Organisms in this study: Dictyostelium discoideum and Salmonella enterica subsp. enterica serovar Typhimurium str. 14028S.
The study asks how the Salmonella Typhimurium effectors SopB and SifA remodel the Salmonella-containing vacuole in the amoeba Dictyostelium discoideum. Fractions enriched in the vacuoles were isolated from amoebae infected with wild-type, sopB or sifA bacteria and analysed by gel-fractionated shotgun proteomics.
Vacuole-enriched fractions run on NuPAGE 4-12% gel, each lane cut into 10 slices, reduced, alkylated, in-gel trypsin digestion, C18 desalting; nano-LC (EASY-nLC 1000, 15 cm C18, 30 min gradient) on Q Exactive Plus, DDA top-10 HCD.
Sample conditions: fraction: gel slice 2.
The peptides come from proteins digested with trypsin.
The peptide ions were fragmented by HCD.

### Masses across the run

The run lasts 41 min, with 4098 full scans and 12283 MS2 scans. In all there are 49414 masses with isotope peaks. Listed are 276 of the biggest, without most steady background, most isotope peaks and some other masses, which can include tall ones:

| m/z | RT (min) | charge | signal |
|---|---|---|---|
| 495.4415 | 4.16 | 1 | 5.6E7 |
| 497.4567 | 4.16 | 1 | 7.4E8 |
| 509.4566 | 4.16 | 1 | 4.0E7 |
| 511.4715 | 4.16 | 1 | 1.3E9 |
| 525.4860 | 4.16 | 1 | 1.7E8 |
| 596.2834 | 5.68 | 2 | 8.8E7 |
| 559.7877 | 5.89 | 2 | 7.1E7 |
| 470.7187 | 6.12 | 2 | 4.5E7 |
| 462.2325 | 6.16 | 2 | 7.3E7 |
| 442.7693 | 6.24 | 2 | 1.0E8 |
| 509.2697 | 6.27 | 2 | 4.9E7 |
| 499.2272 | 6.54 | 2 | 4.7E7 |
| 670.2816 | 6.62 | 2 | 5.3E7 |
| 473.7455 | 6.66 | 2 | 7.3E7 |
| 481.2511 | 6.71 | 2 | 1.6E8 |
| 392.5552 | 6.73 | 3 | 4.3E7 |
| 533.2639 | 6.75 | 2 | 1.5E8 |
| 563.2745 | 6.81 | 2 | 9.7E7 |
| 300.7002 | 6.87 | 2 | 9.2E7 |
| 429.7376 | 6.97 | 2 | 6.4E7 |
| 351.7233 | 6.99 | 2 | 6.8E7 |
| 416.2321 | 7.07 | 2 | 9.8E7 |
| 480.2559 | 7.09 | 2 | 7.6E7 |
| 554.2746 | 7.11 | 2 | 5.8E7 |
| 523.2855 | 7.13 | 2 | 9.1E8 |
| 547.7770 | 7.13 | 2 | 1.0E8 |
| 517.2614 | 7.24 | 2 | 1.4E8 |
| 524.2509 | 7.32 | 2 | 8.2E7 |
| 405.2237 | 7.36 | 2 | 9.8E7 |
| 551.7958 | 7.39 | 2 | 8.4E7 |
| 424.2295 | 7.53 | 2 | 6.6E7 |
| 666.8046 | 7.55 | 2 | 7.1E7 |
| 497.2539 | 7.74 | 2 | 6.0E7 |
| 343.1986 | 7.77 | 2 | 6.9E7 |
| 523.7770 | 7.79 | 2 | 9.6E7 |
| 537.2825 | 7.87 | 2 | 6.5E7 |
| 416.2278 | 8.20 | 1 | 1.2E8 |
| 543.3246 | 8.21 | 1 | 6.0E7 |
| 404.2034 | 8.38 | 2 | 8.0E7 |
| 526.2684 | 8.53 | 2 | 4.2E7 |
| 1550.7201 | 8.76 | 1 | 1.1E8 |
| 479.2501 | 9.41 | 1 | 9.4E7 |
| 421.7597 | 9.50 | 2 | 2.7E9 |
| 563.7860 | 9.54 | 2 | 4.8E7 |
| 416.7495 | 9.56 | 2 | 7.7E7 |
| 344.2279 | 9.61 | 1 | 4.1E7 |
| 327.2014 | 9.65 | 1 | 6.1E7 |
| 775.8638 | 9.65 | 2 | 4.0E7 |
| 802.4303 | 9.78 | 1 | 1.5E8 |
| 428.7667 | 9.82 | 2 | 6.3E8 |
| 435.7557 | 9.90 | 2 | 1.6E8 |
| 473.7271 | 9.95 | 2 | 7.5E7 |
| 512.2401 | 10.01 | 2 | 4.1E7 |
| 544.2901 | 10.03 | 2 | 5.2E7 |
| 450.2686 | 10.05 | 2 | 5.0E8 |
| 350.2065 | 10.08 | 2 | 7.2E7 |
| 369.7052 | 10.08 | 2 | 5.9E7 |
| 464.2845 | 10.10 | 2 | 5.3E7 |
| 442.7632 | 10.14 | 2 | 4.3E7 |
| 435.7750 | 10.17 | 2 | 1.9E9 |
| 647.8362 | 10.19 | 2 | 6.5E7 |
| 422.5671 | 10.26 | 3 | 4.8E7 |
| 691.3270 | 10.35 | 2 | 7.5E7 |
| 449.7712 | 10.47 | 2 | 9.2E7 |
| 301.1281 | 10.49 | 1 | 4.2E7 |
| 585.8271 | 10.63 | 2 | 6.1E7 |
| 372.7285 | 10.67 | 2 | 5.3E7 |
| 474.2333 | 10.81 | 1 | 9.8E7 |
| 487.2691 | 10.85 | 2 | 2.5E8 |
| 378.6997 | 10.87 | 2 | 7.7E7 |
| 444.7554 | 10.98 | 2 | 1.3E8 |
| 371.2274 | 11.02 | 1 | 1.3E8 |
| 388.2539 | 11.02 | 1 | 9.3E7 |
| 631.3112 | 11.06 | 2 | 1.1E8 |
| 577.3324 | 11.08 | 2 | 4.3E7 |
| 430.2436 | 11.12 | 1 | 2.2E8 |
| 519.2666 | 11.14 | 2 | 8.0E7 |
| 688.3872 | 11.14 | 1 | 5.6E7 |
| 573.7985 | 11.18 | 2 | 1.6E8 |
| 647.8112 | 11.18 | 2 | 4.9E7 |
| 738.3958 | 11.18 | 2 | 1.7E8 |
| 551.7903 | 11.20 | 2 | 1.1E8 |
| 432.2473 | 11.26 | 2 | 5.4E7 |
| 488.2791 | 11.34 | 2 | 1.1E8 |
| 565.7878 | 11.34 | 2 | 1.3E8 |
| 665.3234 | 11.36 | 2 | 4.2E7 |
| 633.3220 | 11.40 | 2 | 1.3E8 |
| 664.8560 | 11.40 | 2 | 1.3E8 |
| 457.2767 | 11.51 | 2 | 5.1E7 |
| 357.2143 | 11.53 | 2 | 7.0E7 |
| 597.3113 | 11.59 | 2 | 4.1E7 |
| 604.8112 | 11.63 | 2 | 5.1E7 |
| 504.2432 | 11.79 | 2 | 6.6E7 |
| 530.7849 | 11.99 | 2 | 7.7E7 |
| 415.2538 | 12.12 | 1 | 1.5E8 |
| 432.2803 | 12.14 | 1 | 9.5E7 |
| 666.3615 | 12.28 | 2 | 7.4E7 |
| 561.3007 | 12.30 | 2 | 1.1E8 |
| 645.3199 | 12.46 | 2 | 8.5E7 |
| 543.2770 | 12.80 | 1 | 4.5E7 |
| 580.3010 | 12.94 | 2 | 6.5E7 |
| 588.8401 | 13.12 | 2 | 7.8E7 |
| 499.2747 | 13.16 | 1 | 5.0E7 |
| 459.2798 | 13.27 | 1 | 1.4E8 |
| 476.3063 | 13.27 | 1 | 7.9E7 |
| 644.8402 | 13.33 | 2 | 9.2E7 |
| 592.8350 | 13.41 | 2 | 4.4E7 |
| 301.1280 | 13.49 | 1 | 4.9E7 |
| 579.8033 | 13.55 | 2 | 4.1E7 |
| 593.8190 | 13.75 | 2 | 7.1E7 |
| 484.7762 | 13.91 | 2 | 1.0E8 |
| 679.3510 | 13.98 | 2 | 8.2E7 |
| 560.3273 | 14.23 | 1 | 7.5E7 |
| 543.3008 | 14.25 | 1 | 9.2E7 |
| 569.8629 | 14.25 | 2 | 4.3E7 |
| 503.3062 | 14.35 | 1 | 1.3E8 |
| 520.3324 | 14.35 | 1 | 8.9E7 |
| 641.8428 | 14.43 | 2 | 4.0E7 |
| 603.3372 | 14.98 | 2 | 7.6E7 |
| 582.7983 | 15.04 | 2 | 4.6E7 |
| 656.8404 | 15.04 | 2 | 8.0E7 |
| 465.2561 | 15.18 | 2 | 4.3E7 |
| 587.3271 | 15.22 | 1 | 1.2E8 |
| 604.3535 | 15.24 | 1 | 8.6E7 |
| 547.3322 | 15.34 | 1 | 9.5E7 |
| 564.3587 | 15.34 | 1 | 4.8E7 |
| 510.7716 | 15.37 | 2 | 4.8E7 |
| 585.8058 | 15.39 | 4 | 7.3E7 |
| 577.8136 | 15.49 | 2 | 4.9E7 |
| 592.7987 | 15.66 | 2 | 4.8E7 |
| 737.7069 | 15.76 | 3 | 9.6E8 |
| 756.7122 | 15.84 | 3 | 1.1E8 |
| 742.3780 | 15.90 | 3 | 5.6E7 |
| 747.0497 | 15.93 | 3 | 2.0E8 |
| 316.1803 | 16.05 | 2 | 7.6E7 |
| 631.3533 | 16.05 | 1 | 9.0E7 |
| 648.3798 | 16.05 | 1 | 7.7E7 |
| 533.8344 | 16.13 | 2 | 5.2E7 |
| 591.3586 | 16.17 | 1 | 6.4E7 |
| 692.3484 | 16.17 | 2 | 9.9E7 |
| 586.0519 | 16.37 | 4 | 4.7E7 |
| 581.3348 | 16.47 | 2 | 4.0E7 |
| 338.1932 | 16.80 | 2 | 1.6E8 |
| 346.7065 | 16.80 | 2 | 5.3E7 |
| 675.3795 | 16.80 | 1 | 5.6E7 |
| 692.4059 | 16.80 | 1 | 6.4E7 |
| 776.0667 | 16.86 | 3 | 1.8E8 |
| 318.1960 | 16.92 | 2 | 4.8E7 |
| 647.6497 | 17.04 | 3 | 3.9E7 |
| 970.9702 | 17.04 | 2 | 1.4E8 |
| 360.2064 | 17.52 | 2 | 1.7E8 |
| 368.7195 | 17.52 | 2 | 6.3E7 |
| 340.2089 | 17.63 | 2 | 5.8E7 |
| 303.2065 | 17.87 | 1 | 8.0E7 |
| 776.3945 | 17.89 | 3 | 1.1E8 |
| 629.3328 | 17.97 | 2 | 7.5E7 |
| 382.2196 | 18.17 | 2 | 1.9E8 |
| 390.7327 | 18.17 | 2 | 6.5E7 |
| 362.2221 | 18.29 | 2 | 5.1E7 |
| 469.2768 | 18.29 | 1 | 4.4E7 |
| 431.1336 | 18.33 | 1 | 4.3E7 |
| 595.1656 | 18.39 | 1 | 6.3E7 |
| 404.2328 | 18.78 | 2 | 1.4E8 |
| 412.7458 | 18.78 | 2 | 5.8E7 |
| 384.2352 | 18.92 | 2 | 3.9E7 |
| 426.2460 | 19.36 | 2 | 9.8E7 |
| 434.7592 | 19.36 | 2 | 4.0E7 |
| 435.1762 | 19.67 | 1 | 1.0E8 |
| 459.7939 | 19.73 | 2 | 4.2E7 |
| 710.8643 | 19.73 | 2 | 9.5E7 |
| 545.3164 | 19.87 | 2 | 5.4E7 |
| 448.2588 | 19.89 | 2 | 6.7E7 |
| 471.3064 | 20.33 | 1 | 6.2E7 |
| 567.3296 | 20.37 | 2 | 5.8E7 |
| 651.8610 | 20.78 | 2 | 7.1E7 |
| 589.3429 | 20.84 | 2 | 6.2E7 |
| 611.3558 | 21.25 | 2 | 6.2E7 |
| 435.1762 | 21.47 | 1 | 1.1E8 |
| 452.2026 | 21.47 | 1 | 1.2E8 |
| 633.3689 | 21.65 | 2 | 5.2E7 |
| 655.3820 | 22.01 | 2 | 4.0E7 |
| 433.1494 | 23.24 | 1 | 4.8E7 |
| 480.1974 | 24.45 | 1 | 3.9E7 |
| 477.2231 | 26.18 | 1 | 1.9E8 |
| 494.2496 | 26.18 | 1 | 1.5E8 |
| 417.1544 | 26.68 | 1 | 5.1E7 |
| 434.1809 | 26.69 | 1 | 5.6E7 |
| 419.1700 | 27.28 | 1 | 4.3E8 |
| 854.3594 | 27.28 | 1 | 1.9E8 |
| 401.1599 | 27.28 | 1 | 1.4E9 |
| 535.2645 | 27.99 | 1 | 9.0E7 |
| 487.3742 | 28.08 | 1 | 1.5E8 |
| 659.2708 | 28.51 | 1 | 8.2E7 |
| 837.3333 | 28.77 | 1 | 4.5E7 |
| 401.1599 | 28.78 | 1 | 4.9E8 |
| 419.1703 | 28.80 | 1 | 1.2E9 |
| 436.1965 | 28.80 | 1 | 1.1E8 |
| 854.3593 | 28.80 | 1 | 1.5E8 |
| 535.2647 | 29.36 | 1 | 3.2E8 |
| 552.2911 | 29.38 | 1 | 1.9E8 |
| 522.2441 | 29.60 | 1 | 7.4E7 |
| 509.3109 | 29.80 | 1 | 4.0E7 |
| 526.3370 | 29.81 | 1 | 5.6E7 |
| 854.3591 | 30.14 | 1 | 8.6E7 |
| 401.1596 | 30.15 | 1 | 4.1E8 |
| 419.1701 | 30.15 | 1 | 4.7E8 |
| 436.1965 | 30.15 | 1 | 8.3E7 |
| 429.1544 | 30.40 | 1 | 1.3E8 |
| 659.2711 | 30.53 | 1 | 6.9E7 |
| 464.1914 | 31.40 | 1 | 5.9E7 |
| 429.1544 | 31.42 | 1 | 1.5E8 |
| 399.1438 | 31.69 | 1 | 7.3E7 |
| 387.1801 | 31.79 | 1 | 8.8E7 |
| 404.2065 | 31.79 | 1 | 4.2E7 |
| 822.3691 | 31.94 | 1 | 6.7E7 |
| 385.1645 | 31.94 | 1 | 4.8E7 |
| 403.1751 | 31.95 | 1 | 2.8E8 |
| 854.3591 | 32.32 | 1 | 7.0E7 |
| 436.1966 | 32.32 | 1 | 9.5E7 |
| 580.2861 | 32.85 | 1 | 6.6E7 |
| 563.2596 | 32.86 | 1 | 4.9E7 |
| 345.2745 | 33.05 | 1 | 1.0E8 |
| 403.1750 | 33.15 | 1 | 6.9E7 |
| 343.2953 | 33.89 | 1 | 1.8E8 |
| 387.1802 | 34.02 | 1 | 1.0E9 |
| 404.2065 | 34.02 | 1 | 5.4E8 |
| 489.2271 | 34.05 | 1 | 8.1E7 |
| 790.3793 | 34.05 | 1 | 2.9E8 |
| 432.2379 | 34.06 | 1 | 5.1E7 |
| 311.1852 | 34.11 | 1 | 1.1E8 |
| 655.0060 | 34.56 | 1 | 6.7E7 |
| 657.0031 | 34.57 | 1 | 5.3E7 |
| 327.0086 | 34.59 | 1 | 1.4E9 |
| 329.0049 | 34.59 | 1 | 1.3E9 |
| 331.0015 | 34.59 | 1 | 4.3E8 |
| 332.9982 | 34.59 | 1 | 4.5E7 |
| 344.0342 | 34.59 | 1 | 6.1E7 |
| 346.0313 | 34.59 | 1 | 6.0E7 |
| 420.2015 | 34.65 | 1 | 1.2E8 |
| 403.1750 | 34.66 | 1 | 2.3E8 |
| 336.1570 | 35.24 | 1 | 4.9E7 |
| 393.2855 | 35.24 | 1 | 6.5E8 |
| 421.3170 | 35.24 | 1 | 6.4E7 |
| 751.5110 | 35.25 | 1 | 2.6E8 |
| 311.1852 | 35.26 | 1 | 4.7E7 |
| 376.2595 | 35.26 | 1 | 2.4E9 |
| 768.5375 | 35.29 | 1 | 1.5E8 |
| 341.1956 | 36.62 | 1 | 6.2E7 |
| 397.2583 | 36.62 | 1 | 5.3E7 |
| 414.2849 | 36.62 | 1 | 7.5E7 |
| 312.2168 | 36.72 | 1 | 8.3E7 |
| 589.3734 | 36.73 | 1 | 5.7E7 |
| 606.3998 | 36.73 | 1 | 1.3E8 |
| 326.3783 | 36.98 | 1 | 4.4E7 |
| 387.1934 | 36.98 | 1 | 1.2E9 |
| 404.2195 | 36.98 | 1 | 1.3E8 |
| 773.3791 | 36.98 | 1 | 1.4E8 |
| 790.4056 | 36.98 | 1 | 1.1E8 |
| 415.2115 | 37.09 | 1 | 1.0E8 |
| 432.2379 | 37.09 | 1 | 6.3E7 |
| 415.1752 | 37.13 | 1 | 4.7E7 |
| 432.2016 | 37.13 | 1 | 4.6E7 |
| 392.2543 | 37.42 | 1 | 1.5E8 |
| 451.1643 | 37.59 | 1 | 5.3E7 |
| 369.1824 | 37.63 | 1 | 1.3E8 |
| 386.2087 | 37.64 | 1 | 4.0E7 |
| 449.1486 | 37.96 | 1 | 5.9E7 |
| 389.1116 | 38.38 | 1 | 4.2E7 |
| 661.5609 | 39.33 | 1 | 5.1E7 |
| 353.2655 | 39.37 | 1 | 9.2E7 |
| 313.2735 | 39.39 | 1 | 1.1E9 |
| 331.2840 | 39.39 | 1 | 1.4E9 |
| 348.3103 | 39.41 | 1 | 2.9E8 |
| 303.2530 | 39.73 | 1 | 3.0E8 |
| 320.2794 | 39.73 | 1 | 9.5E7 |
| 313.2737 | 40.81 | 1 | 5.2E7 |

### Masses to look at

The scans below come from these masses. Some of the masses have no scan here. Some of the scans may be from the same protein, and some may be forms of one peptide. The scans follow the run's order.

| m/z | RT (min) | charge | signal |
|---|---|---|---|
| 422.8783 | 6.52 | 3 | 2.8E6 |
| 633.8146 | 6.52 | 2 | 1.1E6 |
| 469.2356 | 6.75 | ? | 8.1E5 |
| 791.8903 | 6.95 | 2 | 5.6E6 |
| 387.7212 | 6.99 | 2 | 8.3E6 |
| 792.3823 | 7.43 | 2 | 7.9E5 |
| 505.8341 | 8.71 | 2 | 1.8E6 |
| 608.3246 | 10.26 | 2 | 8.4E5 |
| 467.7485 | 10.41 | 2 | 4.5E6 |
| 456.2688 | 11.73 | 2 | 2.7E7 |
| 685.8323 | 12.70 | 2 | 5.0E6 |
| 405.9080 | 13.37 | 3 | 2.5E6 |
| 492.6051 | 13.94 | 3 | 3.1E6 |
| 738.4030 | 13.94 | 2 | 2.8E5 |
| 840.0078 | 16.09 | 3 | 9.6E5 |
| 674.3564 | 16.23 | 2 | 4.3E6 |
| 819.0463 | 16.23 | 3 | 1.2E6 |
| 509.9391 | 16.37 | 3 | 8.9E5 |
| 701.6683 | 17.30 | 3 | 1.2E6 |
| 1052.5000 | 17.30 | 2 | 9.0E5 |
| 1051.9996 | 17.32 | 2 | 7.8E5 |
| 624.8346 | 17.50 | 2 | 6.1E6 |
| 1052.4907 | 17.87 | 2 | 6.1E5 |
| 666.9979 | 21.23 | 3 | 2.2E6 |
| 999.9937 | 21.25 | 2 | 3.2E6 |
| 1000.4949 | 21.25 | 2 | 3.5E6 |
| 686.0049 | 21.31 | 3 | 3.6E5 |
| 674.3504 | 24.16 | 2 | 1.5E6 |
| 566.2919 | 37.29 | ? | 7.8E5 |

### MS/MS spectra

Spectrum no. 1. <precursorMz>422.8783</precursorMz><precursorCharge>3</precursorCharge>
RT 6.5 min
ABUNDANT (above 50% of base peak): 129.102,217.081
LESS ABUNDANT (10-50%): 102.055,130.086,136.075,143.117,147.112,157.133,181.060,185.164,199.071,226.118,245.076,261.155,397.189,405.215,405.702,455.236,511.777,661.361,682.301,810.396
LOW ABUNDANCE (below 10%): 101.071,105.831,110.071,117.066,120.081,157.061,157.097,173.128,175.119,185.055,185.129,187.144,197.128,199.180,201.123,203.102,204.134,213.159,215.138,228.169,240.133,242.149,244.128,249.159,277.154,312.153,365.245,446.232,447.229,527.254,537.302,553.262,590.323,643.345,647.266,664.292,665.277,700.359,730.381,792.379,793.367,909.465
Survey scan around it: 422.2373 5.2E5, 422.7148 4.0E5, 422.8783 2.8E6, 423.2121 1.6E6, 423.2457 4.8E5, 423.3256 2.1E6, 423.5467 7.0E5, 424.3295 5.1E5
Best hit: DEIVKEEYNK - high, 99%
Marked peaks: 102.055 [immonium E], 129.102 [y1-H2O+], 130.086 [y1-NH3+], 136.075 [immonium Y], 147.112 [y1+], 185.164 [int. IV-CO], 213.159 [int. IV], 217.081 [a2+], 228.169 [int. VK], 244.128 [y2-NH3+], 245.076 [b2+], 261.155 [y2+], 397.189 [y6-NH3++], 405.702 [y6++], 446.232 [y7-H2O++], 455.236 [y7++], 511.777 [y8++], 553.262 [y4+], 664.292 [y5-H2O+], 665.277 [y5-NH3+], 682.301 [y5+], 792.379 [y6-H2O+], 793.367 [y6-NH3+], 810.396 [y6+], 909.465 [y7+]

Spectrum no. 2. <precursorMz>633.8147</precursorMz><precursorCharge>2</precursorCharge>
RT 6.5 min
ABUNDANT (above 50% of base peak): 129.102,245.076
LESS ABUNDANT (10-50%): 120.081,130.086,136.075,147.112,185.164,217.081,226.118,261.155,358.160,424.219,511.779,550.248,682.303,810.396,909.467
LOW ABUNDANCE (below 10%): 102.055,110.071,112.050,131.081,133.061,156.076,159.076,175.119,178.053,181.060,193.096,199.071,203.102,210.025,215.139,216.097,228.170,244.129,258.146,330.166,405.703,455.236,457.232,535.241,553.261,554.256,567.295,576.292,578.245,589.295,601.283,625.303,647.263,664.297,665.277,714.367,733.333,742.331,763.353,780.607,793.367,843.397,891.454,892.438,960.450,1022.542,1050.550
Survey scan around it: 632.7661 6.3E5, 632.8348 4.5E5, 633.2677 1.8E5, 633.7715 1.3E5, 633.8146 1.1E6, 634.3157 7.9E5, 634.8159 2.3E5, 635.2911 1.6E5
The same neutral mass as scan 1, in a different charge state and at about the same time. Shared peaks include that scan's y2+, y4+, y5+, y6+, y6++, y7+, y7++ and y8++.
Best hit: DEIVKEEYNK - high, 99%
Marked peaks: 102.055 [immonium E], 129.102 [y1-H2O+], 130.086 [y1-NH3+], 136.075 [immonium Y], 147.112 [y1+], 217.081 [a2+], 228.170 [int. VK], 244.129 [y2-NH3+], 245.076 [b2+], 258.146 [int. KE], 261.155 [y2+], 330.166 [a3+], 358.160 [b3+], 405.703 [y6++], 424.219 [y3+], 455.236 [y7++], 457.232 [b4+], 511.779 [y8++], 550.248 [int. KEEY], 553.261 [y4+], 567.295 [y9-H2O++], 576.292 [y9++], 625.303 [parent-NH3++], 664.297 [y5-H2O+], 665.277 [y5-NH3+], 682.303 [y5+], 714.367 [b6+], 793.367 [y6-NH3+], 810.396 [y6+], 843.397 [b7+], 891.454 [y7-H2O+], 892.438 [y7-NH3+], 909.467 [y7+], 1022.542 [y8+]

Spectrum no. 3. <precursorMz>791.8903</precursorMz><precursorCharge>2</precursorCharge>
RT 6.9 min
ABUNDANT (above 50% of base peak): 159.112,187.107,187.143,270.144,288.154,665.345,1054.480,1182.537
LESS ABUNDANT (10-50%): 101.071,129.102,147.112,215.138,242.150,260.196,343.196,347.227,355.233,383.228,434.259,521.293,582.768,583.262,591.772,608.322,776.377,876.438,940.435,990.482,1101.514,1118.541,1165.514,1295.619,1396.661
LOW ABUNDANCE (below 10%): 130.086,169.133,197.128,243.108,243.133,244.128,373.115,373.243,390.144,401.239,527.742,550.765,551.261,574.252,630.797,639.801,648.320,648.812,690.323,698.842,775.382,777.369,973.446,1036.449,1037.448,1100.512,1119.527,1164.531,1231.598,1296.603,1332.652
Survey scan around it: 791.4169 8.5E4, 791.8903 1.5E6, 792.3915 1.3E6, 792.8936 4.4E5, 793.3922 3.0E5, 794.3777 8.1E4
Best hit: SVTIQNM[Oxidation]QGSSSSLK - high, 99%
Marked peaks: 101.071 [immonium Q], 129.102 [y1-H2O+], 130.086 [y1-NH3+], 147.112 [y1+], 159.112 [a2+], 187.107 [b2+], 187.143 [int. TI-CO], 197.128 [int. TI-H2O], 215.138 [int. TI], 242.150 [int. IQ], 243.108 [int. QN], 260.196 [y2+], 270.144 [b3-H2O+], 288.154 [b3+], 343.196 [int. TIQ], 347.227 [y3+], 373.243 [a4+], 383.228 [b4-H2O+], 390.144 [int. QNM[Oxidation]], 401.239 [b4+], 434.259 [y4+], 521.293 [y5+], 527.742 [y10++], 582.768 [y11-H2O++], 583.262 [y11-NH3++], 591.772 [y11++], 608.322 [y6+], 639.801 [y12-NH3++], 648.320 [y12++], 665.345 [y7+], 690.323 [y13-NH3++], 698.842 [y13++], 776.377 [y8-NH3+], 876.438 [y9-CH4SO+], 940.435 [y9+], 990.482 [y10-CH4SO+], 1037.448 [y10-NH3+], 1054.480 [y10+], 1118.541 [y11-CH4SO+], 1164.531 [y11-H2O+], 1165.514 [y11-NH3+], 1182.537 [y11+], 1295.619 [y12+], 1396.661 [y13+]

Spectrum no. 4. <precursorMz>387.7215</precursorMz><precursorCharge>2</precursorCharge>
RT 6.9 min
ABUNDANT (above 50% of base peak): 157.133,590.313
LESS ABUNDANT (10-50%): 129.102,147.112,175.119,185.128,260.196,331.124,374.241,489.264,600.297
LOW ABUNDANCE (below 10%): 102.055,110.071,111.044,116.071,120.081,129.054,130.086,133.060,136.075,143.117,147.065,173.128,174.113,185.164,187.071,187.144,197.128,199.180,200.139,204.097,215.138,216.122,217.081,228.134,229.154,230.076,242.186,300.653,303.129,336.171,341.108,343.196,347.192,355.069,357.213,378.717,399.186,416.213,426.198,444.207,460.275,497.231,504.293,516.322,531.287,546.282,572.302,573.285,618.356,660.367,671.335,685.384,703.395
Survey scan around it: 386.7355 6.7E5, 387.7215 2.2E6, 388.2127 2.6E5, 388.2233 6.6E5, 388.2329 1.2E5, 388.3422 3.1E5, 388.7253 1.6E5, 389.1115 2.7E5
Best hit: ALTDNLK - high, 99%
Marked peaks: 129.102 [y1-H2O+], 130.086 [y1-NH3+], 147.112 [y1+], 157.133 [a2+], 185.128 [b2+], 187.144 [int. LT-CO], 197.128 [int. LT-H2O], 200.139 [int. NL-CO], 215.138 [int. LT], 217.081 [int. TD], 228.134 [int. NL], 230.076 [int. DN], 242.186 [y2-H2O+], 260.196 [y2+], 331.124 [int. TDN], 343.196 [y6-H2O++], 357.213 [y3-NH3+], 374.241 [y3+], 378.717 [parent-H2O++], 444.207 [int. LTDN], 489.264 [y4+], 497.231 [b5-H2O+], 572.302 [y5-H2O+], 573.285 [y5-NH3+], 590.313 [y5+], 685.384 [y6-H2O+], 703.395 [y6+]

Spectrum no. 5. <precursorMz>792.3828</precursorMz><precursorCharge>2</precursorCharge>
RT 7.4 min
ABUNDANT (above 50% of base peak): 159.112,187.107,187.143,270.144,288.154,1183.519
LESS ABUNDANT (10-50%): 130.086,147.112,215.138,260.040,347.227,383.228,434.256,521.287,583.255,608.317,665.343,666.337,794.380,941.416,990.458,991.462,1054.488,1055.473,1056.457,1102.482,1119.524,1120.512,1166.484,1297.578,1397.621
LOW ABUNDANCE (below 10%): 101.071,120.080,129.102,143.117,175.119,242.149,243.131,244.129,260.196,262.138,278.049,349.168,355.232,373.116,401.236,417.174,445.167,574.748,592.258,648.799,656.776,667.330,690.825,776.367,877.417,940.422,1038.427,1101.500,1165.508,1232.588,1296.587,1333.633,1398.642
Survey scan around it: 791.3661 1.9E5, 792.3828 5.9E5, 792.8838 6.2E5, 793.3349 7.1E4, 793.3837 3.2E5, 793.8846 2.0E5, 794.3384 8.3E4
Compared with scan 3, the neutral mass is about 0.98 Da heavier. The peaks in common include that scan's b4+, y1+, y2+, y3+, y4+, y5+, y6+ and y7+. Moved by the same mass, divided by the ion's charge: scan 3's y9+ to 941.416, y10+ to 1055.473, y11+ to 1183.519, y11++ to 592.258, y12+ to 1296.587.
Best hit: SVTIQNM[Oxidation]Q[Deamidated]GSSSSLK - high, 99%
Marked peaks: 101.071 [immonium Q], 129.102 [y1-H2O+], 130.086 [y1-NH3+], 147.112 [y1+], 159.112 [a2+], 187.107 [b2+], 187.143 [int. TI-CO], 215.138 [int. TI], 242.149 [int. IQ], 260.196 [y2+], 270.144 [b3-H2O+], 288.154 [b3+], 347.227 [y3+], 383.228 [b4-H2O+], 401.236 [b4+], 434.256 [y4+], 521.287 [y5+], 583.255 [y11-H2O++], 592.258 [y11++], 608.317 [y6+], 648.799 [y12++], 665.343 [y7+], 690.825 [y13-NH3++], 776.367 [y8-H2O+], 794.380 [y8+], 877.417 [y9-CH4SO+], 941.416 [y9+], 991.462 [y10-CH4SO+], 1038.427 [y10-NH3+], 1055.473 [y10+], 1119.524 [y11-CH4SO+], 1165.508 [y11-H2O+], 1166.484 [y11-NH3+], 1183.519 [y11+], 1296.587 [y12+], 1397.621 [y13+]

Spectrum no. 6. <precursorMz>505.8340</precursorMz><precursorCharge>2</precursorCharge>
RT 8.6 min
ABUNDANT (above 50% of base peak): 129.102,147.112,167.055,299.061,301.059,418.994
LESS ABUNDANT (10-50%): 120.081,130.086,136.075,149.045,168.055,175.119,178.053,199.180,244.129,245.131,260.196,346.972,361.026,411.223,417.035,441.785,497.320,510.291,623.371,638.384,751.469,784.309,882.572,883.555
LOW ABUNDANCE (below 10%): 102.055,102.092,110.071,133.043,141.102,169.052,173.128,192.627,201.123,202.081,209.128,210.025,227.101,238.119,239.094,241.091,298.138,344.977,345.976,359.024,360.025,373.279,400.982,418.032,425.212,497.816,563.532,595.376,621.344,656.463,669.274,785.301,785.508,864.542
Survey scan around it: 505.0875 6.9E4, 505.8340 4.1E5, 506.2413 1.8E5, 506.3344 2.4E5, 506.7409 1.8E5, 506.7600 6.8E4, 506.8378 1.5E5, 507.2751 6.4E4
Best hit: KPEAIVIIK - high, 99%
Marked peaks: 102.055 [immonium E], 129.102 [y1-H2O+], 130.086 [y1-NH3+], 147.112 [y1+], 209.128 [b2-NH3+], 260.196 [y2+], 298.138 [int. PEA], 373.279 [y3+], 411.223 [int. PEAI], 441.785 [y8++], 497.320 [parent-NH3++], 510.291 [int. PEAIV], 623.371 [int. PEAIVI], 638.384 [b6+], 656.463 [y6+], 751.469 [b7+], 785.508 [y7+], 864.542 [b8+], 882.572 [y8+]

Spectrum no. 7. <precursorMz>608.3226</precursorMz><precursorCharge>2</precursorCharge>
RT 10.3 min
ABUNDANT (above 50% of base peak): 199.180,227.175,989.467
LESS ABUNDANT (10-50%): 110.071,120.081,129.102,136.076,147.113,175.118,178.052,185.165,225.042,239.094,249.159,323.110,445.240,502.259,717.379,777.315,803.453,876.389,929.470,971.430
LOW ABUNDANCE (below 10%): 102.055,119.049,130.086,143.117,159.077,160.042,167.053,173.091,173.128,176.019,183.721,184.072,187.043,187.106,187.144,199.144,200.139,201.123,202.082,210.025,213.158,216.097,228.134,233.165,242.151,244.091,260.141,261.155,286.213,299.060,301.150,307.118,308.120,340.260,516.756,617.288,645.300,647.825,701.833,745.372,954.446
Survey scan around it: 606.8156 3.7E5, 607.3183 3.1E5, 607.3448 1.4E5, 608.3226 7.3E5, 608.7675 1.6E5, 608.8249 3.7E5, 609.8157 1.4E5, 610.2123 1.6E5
Best hit: IIIVC[Carbamidomethyl]D[Carbamidomethyl]PSNK - medium, 70%
Marked peaks: 129.102 [y1-H2O+], 130.086 [y1-NH3+], 147.113 [y1+], 199.180 [a2+], 227.175 [b2+], 261.155 [y2+], 340.260 [b3+], 445.240 [y4+], 617.288 [y5+], 777.315 [y6+], 876.389 [y7+], 989.467 [y8+]

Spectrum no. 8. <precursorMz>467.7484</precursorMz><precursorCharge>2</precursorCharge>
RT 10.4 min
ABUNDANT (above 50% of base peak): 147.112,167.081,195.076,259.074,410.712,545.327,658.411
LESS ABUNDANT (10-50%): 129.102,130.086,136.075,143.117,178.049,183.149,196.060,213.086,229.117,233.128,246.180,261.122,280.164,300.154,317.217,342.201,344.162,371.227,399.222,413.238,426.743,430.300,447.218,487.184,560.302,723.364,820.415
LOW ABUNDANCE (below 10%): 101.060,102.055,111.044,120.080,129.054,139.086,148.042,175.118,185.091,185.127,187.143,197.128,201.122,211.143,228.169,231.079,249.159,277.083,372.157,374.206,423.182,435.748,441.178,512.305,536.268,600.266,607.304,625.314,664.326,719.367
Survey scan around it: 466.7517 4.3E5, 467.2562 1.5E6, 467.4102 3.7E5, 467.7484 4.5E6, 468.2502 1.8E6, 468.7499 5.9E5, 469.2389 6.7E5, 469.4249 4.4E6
Best hit: EM[Oxidation]IDLAVK - high, 99%
Marked peaks: 102.055 [a1+], 129.102 [y1-H2O+], 130.086 [y1-NH3+], 147.112 [y1+], 213.086 [b2-CH4SO+], 228.169 [y2-H2O+], 246.180 [y2+], 259.074 [b2-H2O+], 277.083 [b2+], 300.154 [int. DLA], 317.217 [y3+], 342.201 [int. IDL], 372.157 [b3-H2O+], 399.222 [int. DLAV], 413.238 [int. IDLA], 430.300 [y4+], 435.748 [parent-CH4SO++], 487.184 [b4-H2O+], 545.327 [y5+], 600.266 [b5-H2O+], 625.314 [b6-CH4SO+], 658.411 [y6+]

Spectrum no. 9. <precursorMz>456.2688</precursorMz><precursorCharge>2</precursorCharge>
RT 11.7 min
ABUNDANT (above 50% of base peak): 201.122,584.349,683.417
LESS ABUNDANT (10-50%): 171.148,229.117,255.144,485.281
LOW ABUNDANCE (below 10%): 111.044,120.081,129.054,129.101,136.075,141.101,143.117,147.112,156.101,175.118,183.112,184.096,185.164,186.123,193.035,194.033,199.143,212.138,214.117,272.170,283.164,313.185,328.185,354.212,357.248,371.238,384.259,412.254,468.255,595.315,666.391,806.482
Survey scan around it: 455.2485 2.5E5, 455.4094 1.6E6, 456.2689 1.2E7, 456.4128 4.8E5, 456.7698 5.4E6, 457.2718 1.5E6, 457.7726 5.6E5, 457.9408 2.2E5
Best hit: DIVVNVPR - high, 99%
Marked peaks: 171.148 [int. VV-CO], 175.118 [y1+], 186.123 [int. VN-CO], 199.143 [int. VV], 201.122 [a2+], 214.117 [int. VN], 229.117 [b2+], 255.144 [y2-NH3+], 272.170 [y2+], 313.185 [int. VVN], 328.185 [b3+], 354.212 [y3-NH3+], 371.238 [y3+], 412.254 [int. VVNV], 468.255 [y4-NH3+], 485.281 [y4+], 584.349 [y5+], 666.391 [y6-NH3+], 683.417 [y6+]

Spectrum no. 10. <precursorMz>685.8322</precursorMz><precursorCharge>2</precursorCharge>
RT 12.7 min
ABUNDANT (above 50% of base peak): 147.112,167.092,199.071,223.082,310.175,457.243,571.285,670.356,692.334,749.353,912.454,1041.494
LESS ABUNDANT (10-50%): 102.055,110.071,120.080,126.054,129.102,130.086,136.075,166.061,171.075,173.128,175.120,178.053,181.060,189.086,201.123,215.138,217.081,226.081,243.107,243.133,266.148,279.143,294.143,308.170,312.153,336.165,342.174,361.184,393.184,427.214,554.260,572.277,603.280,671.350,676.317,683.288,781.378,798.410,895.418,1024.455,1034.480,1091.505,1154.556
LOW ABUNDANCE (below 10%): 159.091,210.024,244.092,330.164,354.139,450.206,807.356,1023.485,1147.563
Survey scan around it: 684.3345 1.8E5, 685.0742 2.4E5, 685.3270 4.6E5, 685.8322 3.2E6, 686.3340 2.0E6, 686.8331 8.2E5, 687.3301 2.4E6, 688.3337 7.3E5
Best hit: ESLENQVNFYK - high, 99%
Marked peaks: 102.055 [a1+], 120.080 [immonium F], 129.102 [y1-H2O+], 130.086 [y1-NH3+], 136.075 [immonium Y], 147.112 [y1+], 173.128 [int. SL-CO], 189.086 [a2+], 199.071 [b2-H2O+], 201.123 [int. SL], 215.138 [int. LE-CO], 217.081 [b2+], 226.081 [int. EN-H2O], 243.107 [int. NQ], 243.133 [int. LE], 244.092 [int. EN], 310.175 [y2+], 312.153 [b3-H2O+], 330.164 [b3+], 342.174 [int. NQV], 361.184 [int. VNF], 457.243 [y3+], 554.260 [y4-NH3+], 571.285 [y4+], 670.356 [y5+], 781.378 [y6-NH3+], 798.410 [y6+], 912.454 [y7+], 1023.485 [y8-H2O+], 1041.494 [y8+]

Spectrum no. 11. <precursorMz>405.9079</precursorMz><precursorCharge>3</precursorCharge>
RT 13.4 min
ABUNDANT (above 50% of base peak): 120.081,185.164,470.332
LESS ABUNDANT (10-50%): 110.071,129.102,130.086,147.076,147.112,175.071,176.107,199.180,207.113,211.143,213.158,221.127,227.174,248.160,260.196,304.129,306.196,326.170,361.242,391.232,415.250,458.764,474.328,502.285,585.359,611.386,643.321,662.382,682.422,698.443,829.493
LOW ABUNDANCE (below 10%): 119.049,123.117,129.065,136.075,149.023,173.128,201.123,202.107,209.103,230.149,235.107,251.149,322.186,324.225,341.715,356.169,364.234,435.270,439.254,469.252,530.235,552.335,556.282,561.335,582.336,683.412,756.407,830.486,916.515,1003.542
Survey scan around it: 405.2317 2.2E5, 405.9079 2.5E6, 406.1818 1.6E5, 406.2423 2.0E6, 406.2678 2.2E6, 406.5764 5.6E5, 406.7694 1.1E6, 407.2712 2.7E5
Best hit: VISSFAHLLTK - high, 99%
Marked peaks: 110.071 [immonium H], 120.081 [immonium F], 129.102 [y1-H2O+], 130.086 [y1-NH3+], 147.076 [int. SS-CO], 147.112 [y1+], 173.128 [int. IS-CO], 175.071 [int. SS], 185.164 [a2+], 199.180 [int. LL-CO], 201.123 [int. IS], 207.113 [int. SF-CO], 209.103 [int. AH], 213.158 [b2+], 227.174 [int. LL], 230.149 [y2-H2O+], 235.107 [int. SF], 248.160 [y2+], 251.149 [int. HL], 306.196 [y5++], 322.186 [int. AHL], 341.715 [y6++], 356.169 [int. FAH], 361.242 [y3+], 364.234 [int. HLL], 415.250 [y7++], 435.270 [int. AHLL], 458.764 [y8++], 469.252 [int. FAHL], 474.328 [y4+], 502.285 [y9++], 611.386 [y5+], 682.422 [y6+], 829.493 [y7+], 916.515 [y8+], 1003.542 [y9+]

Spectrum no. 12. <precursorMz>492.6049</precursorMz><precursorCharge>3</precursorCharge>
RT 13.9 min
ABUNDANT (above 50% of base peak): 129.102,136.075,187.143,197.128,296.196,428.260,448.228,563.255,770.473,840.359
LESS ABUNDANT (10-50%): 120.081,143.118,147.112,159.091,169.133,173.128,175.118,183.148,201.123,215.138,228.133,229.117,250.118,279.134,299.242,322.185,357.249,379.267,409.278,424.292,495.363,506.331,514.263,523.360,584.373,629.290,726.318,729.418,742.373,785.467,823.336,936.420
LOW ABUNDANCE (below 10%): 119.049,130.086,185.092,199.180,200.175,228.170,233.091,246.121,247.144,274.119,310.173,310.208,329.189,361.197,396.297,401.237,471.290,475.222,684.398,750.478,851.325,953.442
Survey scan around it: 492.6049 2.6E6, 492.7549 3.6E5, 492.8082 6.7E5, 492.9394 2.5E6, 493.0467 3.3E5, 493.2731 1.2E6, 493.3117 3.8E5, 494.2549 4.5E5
Best hit: KVPVVINYDSWR - high, 99%
Marked peaks: 136.075 [immonium Y], 159.091 [immonium W], 175.118 [y1+], 200.175 [a2+], 228.170 [b2+], 296.196 [int. VPV], 310.208 [b6-NH3++], 361.197 [y2+], 396.297 [a4+], 409.278 [int. PVVI], 424.292 [b4+], 448.228 [y3+], 495.363 [a5+], 506.331 [b5-NH3+], 523.360 [b5+], 563.255 [y4+], 726.318 [y5+], 750.478 [b7+], 823.336 [y6-NH3+], 840.359 [y6+], 936.420 [y7-NH3+], 953.442 [y7+]

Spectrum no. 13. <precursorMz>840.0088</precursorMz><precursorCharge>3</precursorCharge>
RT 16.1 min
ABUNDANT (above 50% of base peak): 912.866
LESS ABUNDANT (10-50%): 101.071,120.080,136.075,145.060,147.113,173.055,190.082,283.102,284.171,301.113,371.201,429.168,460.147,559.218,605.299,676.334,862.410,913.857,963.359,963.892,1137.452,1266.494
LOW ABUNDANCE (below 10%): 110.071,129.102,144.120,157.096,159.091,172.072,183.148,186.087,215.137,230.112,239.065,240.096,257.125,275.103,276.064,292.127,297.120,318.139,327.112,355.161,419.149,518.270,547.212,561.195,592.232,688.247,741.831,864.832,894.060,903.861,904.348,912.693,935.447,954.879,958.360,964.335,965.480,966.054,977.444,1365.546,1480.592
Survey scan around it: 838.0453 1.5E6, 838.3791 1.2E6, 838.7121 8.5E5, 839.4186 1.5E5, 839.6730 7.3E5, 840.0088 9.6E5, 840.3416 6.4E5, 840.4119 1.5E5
Best hit: DGQQYTPSC[Carbamidomethyl]DVEC[Carbamidomethyl]DWASFSHK as its M+1 isotope - high, 99%
Marked peaks: 101.071 [immonium Q], 110.071 [immonium H], 120.080 [immonium F], 129.102 [y1-H2O+], 136.075 [immonium Y], 145.060 [a2+], 147.113 [y1+], 159.091 [immonium W], 173.055 [b2+], 186.087 [int. GQ], 257.125 [int. QQ], 276.064 [int. C[Carbamidomethyl]D], 283.102 [b3-H2O+], 284.171 [y2+], 292.127 [int. QY], 301.113 [b3+], 371.201 [y3+], 429.168 [b4+], 460.147 [int. PSC[Carbamidomethyl]D], 518.270 [y4+], 559.218 [int. PSC[Carbamidomethyl]DV], 592.232 [b5+], 605.299 [y5+], 676.334 [y6+], 862.410 [y7+], 903.861 [y15-H2O++], 904.348 [y15-NH3++], 912.866 [y15++], 954.879 [y16-NH3++], 977.444 [y8+], 1137.452 [y9+], 1266.494 [y10+], 1480.592 [y12+]

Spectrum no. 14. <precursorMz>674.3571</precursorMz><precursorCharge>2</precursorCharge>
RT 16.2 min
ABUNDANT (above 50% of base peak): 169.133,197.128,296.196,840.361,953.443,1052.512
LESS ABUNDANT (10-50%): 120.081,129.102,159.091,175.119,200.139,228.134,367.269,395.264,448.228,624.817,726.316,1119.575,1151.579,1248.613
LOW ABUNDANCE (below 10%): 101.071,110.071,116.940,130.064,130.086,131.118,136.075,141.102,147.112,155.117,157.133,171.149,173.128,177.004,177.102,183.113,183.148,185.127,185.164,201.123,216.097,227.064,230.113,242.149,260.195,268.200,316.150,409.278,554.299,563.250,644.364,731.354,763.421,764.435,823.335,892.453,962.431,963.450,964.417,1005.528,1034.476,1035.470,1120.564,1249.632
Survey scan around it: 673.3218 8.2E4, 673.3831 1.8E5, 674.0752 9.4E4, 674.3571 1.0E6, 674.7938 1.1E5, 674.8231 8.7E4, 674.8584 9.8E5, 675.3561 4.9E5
Relative to scan 12, the neutral mass is about 128.09 Da lighter. Recurring here: scan 12's y1+, y3+, y4+, y5+, y6+ and y7+. Moved by the same mass: scan 12's b4+ to 296.196 (b3+ here), b5+ to 395.264 (b4+ here).
Best hit: VPVVINYDSWR - high, 99%
Marked peaks: 136.075 [immonium Y], 159.091 [immonium W], 169.133 [a2+], 175.119 [y1+], 197.128 [b2+], 200.139 [int. IN-CO], 228.134 [int. IN], 268.200 [a3+], 296.196 [b3+], 367.269 [a4+], 395.264 [b4+], 409.278 [int. PVVI], 448.228 [y3+], 563.250 [y4+], 624.817 [y10++], 726.316 [y5+], 823.335 [y6-NH3+], 840.361 [y6+], 953.443 [y7+], 1052.512 [y8+], 1151.579 [y9+]

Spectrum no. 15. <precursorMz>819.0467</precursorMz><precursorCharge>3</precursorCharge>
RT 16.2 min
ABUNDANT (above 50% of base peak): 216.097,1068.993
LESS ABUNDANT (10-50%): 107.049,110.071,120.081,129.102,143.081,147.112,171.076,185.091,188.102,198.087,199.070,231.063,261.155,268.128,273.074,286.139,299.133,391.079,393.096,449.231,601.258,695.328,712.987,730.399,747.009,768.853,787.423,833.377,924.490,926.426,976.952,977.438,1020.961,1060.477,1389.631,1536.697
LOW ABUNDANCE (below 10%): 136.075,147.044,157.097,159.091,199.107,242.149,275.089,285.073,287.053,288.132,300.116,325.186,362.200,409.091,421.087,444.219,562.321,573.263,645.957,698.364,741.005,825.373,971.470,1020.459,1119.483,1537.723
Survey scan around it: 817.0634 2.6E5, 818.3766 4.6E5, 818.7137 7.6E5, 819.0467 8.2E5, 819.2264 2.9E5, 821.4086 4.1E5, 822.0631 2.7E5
Best hit: NTTPSTWEFSAC[Carbamidomethyl]FHGPALSTNK as its M+2 isotope - high, 99%
Marked peaks: 110.071 [immonium H], 120.081 [immonium F], 129.102 [y1-H2O+], 147.112 [y1+], 157.097 [int. PS-CO], 159.091 [immonium W], 185.091 [int. PS], 188.102 [a2+], 198.087 [b2-H2O+], 199.070 [b2-NH3+], 199.107 [int. TP], 216.097 [b2+], 261.155 [y2+], 268.128 [int. TPS-H2O], 286.139 [int. TPS], 288.132 [int. TW], 299.133 [b3-H2O+], 300.116 [b3-NH3+], 362.200 [y3+], 449.231 [y4+], 562.321 [y5+], 601.258 [int. PSTWE], 695.328 [y13++], 730.399 [y7+], 768.853 [y14++], 787.423 [y8+], 833.377 [y15++], 924.490 [y9+], 926.426 [y16++], 976.952 [y17++], 1020.459 [y18++], 1020.961 [y18++ isotope], 1060.477 [y19-NH3++], 1068.993 [y19++], 1389.631 [y13+], 1536.697 [y14+]

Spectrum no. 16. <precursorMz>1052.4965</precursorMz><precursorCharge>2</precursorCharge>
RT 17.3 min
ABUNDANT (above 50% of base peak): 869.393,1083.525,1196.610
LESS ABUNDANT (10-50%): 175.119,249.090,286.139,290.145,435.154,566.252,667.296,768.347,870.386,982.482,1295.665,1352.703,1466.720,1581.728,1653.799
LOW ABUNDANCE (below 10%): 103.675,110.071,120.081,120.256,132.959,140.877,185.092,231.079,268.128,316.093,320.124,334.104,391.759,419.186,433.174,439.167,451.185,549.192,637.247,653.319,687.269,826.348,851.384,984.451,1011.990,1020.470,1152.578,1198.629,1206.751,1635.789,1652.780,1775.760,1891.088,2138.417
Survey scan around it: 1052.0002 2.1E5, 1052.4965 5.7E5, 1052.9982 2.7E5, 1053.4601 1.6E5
Best hit: TTTM[Oxidation]ADNGVLTITTTFEDR as its M+1 isotope - fairly high, 95%
Marked peaks: 120.081 [immonium F], 175.119 [y1+], 185.092 [b2-H2O+], 231.079 [int. TM[Oxidation]-H2O], 249.090 [int. TM[Oxidation]], 286.139 [b3-H2O+], 290.145 [y2+], 320.124 [int. TM[Oxidation]A], 334.104 [int. M[Oxidation]AD], 419.186 [y3+], 433.174 [b4-H2O+], 435.154 [int. TM[Oxidation]AD], 451.185 [b4+], 566.252 [y4+], 637.247 [b6+], 667.296 [y5+], 768.347 [y6+], 851.384 [y7-H2O+], 869.393 [y7+], 982.482 [y8+], 1020.470 [b10+], 1083.525 [y9+], 1196.610 [y10+], 1295.665 [y11+], 1352.703 [y12+], 1466.720 [y13+], 1635.789 [y15-NH3+], 1652.780 [y15+]

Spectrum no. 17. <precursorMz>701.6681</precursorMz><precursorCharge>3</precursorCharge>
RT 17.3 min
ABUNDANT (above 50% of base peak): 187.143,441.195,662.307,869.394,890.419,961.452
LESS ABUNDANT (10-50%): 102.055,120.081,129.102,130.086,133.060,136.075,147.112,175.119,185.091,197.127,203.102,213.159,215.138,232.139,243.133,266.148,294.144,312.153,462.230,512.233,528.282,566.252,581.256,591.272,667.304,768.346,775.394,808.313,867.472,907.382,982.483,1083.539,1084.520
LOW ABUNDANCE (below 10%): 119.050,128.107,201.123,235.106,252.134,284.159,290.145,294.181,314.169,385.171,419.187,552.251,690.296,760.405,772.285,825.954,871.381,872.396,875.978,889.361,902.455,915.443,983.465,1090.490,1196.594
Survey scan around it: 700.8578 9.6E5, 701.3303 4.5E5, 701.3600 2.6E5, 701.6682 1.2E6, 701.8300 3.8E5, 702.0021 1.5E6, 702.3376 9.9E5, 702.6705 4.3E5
Best hit: TTTM[Oxidation]ADNGVLTITTTFEDR - high, 99%
Marked peaks: 102.055 [immonium E], 120.081 [immonium F], 175.119 [y1+], 185.091 [b2-H2O+], 203.102 [b2+], 290.145 [y2+], 419.187 [y3+], 566.252 [y4+], 667.304 [y5+], 768.346 [y6+], 808.313 [b8+], 869.394 [y7+], 889.361 [b9-H2O+], 907.382 [b9+], 982.483 [y8+], 1083.539 [y9+], 1196.594 [y10+]

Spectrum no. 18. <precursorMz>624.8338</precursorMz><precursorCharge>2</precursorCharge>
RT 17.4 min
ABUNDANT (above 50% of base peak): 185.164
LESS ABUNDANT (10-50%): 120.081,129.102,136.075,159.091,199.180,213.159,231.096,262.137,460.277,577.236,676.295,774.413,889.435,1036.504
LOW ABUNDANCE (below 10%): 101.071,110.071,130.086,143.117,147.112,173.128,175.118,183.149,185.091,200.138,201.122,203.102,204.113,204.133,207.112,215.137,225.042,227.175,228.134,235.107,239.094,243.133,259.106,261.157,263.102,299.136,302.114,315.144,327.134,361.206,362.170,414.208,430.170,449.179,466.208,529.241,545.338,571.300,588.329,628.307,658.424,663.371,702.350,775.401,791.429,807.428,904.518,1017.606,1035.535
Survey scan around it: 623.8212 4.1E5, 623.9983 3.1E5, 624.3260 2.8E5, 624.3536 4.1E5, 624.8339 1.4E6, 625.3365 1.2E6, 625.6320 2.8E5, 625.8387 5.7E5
Best hit: VIFDWQVVDK - high, 99%
Marked peaks: 101.071 [immonium Q], 120.081 [immonium F], 129.102 [y1-H2O+], 130.086 [y1-NH3+], 147.112 [y1+], 159.091 [immonium W], 185.164 [a2+], 200.138 [int. QV-CO], 213.159 [b2+], 228.134 [int. QV], 235.107 [int. FD-CO], 261.157 [int. IF], 262.137 [y2+], 263.102 [int. FD], 302.114 [int. DW], 315.144 [int. WQ], 361.206 [y3+], 414.208 [int. WQV], 430.170 [int. DWQ], 449.179 [int. FDW], 460.277 [y4+], 529.241 [int. DWQV], 571.300 [y5-NH3+], 577.236 [int. FDWQ], 588.329 [y5+], 774.413 [y6+], 889.435 [y7+], 1036.504 [y8+]

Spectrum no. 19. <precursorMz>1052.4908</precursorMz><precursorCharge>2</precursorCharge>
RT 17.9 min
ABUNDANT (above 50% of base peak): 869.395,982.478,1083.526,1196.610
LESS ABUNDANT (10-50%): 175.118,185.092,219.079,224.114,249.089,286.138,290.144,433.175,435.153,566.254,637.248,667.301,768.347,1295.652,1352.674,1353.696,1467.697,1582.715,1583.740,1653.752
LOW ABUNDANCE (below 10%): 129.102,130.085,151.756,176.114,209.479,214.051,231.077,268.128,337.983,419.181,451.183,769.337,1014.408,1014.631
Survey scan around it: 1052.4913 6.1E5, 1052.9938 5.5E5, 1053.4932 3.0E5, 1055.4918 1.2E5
Against scan 17, the neutral mass is about 0.98 Da heavier. Recurring here: that scan's y2+, y4+, y5+, y6+, y7+, y8+, y9+ and y10+.
Best hit: TTTM[Oxidation]ADN[Deamidated]GVLTITTTFEDR - fairly high, 90%
Marked peaks: 175.118 [y1+], 185.092 [b2-H2O+], 219.079 [int. M[Oxidation]A], 231.077 [int. TM[Oxidation]-H2O], 249.089 [int. TM[Oxidation]], 286.138 [b3-H2O+], 290.144 [y2+], 433.175 [b4-H2O+], 435.153 [int. TM[Oxidation]AD], 451.183 [b4+], 566.254 [y4+], 637.248 [b6+], 667.301 [y5+], 768.347 [y6+], 869.395 [y7+], 982.478 [y8+], 1083.526 [y9+], 1196.610 [y10+]

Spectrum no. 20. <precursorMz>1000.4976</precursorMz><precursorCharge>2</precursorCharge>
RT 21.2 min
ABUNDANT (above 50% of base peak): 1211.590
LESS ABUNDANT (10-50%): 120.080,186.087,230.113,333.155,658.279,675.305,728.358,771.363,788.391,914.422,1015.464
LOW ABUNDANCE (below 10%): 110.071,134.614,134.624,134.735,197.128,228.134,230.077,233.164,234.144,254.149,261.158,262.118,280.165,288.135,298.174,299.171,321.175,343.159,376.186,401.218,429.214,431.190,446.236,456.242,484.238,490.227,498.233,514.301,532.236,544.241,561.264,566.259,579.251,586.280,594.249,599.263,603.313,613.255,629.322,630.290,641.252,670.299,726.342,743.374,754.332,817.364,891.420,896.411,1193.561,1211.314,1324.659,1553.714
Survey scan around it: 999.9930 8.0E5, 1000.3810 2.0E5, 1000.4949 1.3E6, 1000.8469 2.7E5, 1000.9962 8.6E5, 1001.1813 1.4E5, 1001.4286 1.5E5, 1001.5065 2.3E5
Best hit: ANFLDNIPVTPFADYSSK as its M+1 isotope - high, 99%
Marked peaks: 120.080 [immonium F], 186.087 [b2+], 197.128 [int. PV], 228.134 [int. NI], 230.077 [int. DN], 233.164 [int. FL-CO], 234.144 [y2+], 261.158 [int. FL], 262.118 [int. NF], 280.165 [int. PVT-H2O], 298.174 [int. PVT], 321.175 [y3+], 333.155 [b3+], 343.159 [int. LDN], 376.186 [int. FLD], 429.214 [b4-NH3+], 431.190 [int. PFAD], 446.236 [b4+], 456.242 [int. LDNI], 484.238 [y4+], 490.227 [int. NFLD], 544.241 [b5-NH3+], 561.264 [b5+], 594.249 [int. PFADY], 599.263 [y5+], 658.279 [b6-NH3+], 670.299 [y6+], 675.305 [b6+], 771.363 [b7-NH3+], 788.391 [b7+], 817.364 [y7+], 896.411 [y8-H2O+], 914.422 [y8+], 1015.464 [y9+], 1211.590 [y11+], 1324.659 [y12+]

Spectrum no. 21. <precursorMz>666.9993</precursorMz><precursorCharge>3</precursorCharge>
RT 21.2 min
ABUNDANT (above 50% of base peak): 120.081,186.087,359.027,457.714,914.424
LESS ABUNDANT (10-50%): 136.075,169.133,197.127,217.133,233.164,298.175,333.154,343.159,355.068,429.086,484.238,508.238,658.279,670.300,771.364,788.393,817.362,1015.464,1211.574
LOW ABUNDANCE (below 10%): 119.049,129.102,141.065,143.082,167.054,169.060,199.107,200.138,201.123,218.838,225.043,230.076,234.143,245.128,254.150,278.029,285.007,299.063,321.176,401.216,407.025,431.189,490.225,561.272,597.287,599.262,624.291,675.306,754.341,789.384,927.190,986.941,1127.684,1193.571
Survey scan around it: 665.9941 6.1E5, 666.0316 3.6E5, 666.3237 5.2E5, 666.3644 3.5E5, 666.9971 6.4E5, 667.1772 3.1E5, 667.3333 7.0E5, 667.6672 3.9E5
Best hit: ANFLDNIPVTPFADYSSK - high, 99%
Marked peaks: 120.081 [immonium F], 129.102 [y1-H2O+], 136.075 [immonium Y], 169.060 [b2-NH3+], 169.133 [int. PV-CO], 186.087 [b2+], 197.127 [int. PV], 199.107 [int. TP], 201.123 [int. VT], 217.133 [int. PF-CO], 230.076 [int. DN], 234.143 [y2+], 245.128 [int. PF], 298.175 [int. PVT], 321.176 [y3+], 333.154 [b3+], 343.159 [int. LDN], 431.189 [int. PFAD], 457.714 [y8++], 484.238 [y4+], 490.225 [int. NFLD], 508.238 [y9++], 561.272 [b5+], 597.287 [y11-H2O++], 599.262 [y5+], 658.279 [b6-NH3+], 670.300 [y6+], 675.306 [b6+], 771.364 [b7-NH3+], 788.393 [b7+], 817.362 [y7+], 914.424 [y8+], 1015.464 [y9+], 1193.571 [y11-H2O+], 1211.574 [y11+]

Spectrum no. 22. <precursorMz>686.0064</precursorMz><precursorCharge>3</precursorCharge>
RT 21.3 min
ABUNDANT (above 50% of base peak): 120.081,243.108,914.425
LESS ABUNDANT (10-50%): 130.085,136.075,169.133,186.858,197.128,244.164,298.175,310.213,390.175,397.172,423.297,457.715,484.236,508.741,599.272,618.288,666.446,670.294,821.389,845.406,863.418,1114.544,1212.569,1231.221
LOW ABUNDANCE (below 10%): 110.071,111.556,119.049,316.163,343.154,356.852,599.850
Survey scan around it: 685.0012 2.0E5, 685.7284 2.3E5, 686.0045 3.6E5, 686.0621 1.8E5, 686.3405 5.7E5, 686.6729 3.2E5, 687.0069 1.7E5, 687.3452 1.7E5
Against scan 21, the neutral mass is about 57.02 Da heavier. Recurring here: scan 21's y4+, y5+, y6+, y8+ and y8++. Moved by the same mass: that scan's b2+ to 243.108, b3+ to 390.175, b5+ to 618.288, b7+ to 845.406.
Best hit: [Carbamidomethyl]-ANFLDNIPVTPFADYSSK - medium, 75%
Marked peaks: 120.081 [immonium F], 130.085 [y1-NH3+], 136.075 [immonium Y], 169.133 [int. PV-CO], 197.128 [int. PV], 243.108 [b2+], 298.175 [int. PVT], 310.213 [int. IPV], 316.163 [int. PFA], 390.175 [b3+], 457.715 [y8++], 484.236 [y4+], 599.272 [y5+], 618.288 [b5+], 670.294 [y6+], 845.406 [b7+], 914.425 [y8+], 1114.544 [y10+]

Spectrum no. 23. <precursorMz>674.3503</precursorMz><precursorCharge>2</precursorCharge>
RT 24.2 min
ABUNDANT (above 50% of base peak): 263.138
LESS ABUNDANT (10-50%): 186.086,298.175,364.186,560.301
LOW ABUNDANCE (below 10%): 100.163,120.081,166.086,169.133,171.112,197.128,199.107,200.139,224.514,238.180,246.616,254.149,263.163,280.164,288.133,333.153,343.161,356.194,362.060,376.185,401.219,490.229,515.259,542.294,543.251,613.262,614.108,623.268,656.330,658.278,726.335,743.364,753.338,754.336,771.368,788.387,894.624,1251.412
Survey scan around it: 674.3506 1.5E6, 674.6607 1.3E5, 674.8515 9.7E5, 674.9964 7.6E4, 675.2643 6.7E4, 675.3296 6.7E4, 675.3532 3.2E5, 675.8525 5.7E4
Relative to scan 21, this peptide measures about 651.29 Da lighter. The peaks in common include scan 21's b2+, b3+ and b7+. Shifted by that mass: scan 21's y8+ to 263.138 (y2+ here).
Best hit: ANFLDNIPVTPF - high, 99%
Marked peaks: 120.081 [immonium F], 166.086 [y1+], 169.133 [int. PV-CO], 171.112 [int. TP-CO], 186.086 [b2+], 197.128 [int. PV], 199.107 [int. TP], 263.138 [y2+], 280.164 [int. PVT-H2O], 298.175 [int. PVT], 333.153 [b3+], 343.161 [int. LDN], 364.186 [y3+], 376.185 [int. FLD], 490.229 [int. NFLD], 542.294 [y5-H2O+], 543.251 [b5-H2O+], 560.301 [y5+], 658.278 [b6-NH3+], 771.368 [b7-NH3+], 788.387 [b7+]

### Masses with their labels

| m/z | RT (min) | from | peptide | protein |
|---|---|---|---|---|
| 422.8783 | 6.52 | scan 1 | DEIVKEEYNK | Uncharacterized protein (Q557C7) |
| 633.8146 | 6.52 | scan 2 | DEIVKEEYNK | Uncharacterized protein (Q557C7) |
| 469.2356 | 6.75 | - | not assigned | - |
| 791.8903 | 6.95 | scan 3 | SVTIQNM[Oxidation]QGSSSSLK | Uncharacterized protein (Q557C7) |
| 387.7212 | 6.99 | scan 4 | ALTDNLK | Uncharacterized protein (Q557C7) |
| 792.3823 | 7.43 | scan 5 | SVTIQNM[Oxidation]Q[Deamidated]GSSSSLK | Uncharacterized protein (Q557C7) |
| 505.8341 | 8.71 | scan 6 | KPEAIVIIK | Uncharacterized protein (Q557C7) |
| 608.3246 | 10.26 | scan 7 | IIIVC[Carbamidomethyl]D[Carbamidomethyl]PSNK (uncertain) | Uncharacterized protein (Q557C7), if the peptide is right |
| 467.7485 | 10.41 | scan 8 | EM[Oxidation]IDLAVK | Uncharacterized protein (Q557C7) |
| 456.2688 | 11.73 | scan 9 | DIVVNVPR | Uncharacterized protein (Q557C7) |
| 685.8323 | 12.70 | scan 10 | ESLENQVNFYK | Uncharacterized protein (Q557C7) |
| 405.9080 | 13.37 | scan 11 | VISSFAHLLTK | Uncharacterized protein (Q557C7) |
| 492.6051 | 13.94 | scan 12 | KVPVVINYDSWR | Uncharacterized protein (Q557C7) |
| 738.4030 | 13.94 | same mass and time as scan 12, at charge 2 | KVPVVINYDSWR | Uncharacterized protein (Q557C7) |
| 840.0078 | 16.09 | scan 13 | DGQQYTPSC[Carbamidomethyl]DVEC[Carbamidomethyl]DWASFSHK as its M+1 isotope | Uncharacterized protein (Q557C7) |
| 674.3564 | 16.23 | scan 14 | VPVVINYDSWR | Uncharacterized protein (Q557C7) |
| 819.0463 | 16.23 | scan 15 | NTTPSTWEFSAC[Carbamidomethyl]FHGPALSTNK as its M+2 isotope | Uncharacterized protein (Q557C7) |
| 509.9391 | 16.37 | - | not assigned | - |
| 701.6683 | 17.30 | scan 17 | TTTM[Oxidation]ADNGVLTITTTFEDR | Uncharacterized protein (Q557C7) |
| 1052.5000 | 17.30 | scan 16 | TTTM[Oxidation]ADNGVLTITTTFEDR as its M+1 isotope | Uncharacterized protein (Q557C7) |
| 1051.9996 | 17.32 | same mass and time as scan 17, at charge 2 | TTTM[Oxidation]ADNGVLTITTTFEDR | Uncharacterized protein (Q557C7) |
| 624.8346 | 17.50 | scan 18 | VIFDWQVVDK | Uncharacterized protein (Q557C7) |
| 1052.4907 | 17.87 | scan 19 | TTTM[Oxidation]ADN[Deamidated]GVLTITTTFEDR | Uncharacterized protein (Q557C7) |
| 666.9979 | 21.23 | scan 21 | ANFLDNIPVTPFADYSSK | Uncharacterized protein (Q557C7) |
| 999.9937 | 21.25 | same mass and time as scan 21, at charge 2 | ANFLDNIPVTPFADYSSK | Uncharacterized protein (Q557C7) |
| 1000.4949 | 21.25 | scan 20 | ANFLDNIPVTPFADYSSK as its M+1 isotope | Uncharacterized protein (Q557C7) |
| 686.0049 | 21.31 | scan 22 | [Carbamidomethyl]-ANFLDNIPVTPFADYSSK (uncertain) | Uncharacterized protein (Q557C7), if the peptide is right |
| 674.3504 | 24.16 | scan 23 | ANFLDNIPVTPF | Uncharacterized protein (Q557C7) |
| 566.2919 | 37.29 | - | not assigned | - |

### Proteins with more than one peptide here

- Scans 1, 2, 3, 4, 5, 6, 8, 9, 10, 11, 12, 13, 14, 15, 16, 17, 18, 19, 20, 21 and 23: 16 peptides of Uncharacterized protein (DDB_G0273247, Q557C7). These scans cover residues 553-567, 611-619, 636-656, 716-734, 768-775, 780-825, 872-893, 933-944, 961-968, 980-989 and 1108-1118 of its 1560 residues. Scans 7 and 22 may belong here too.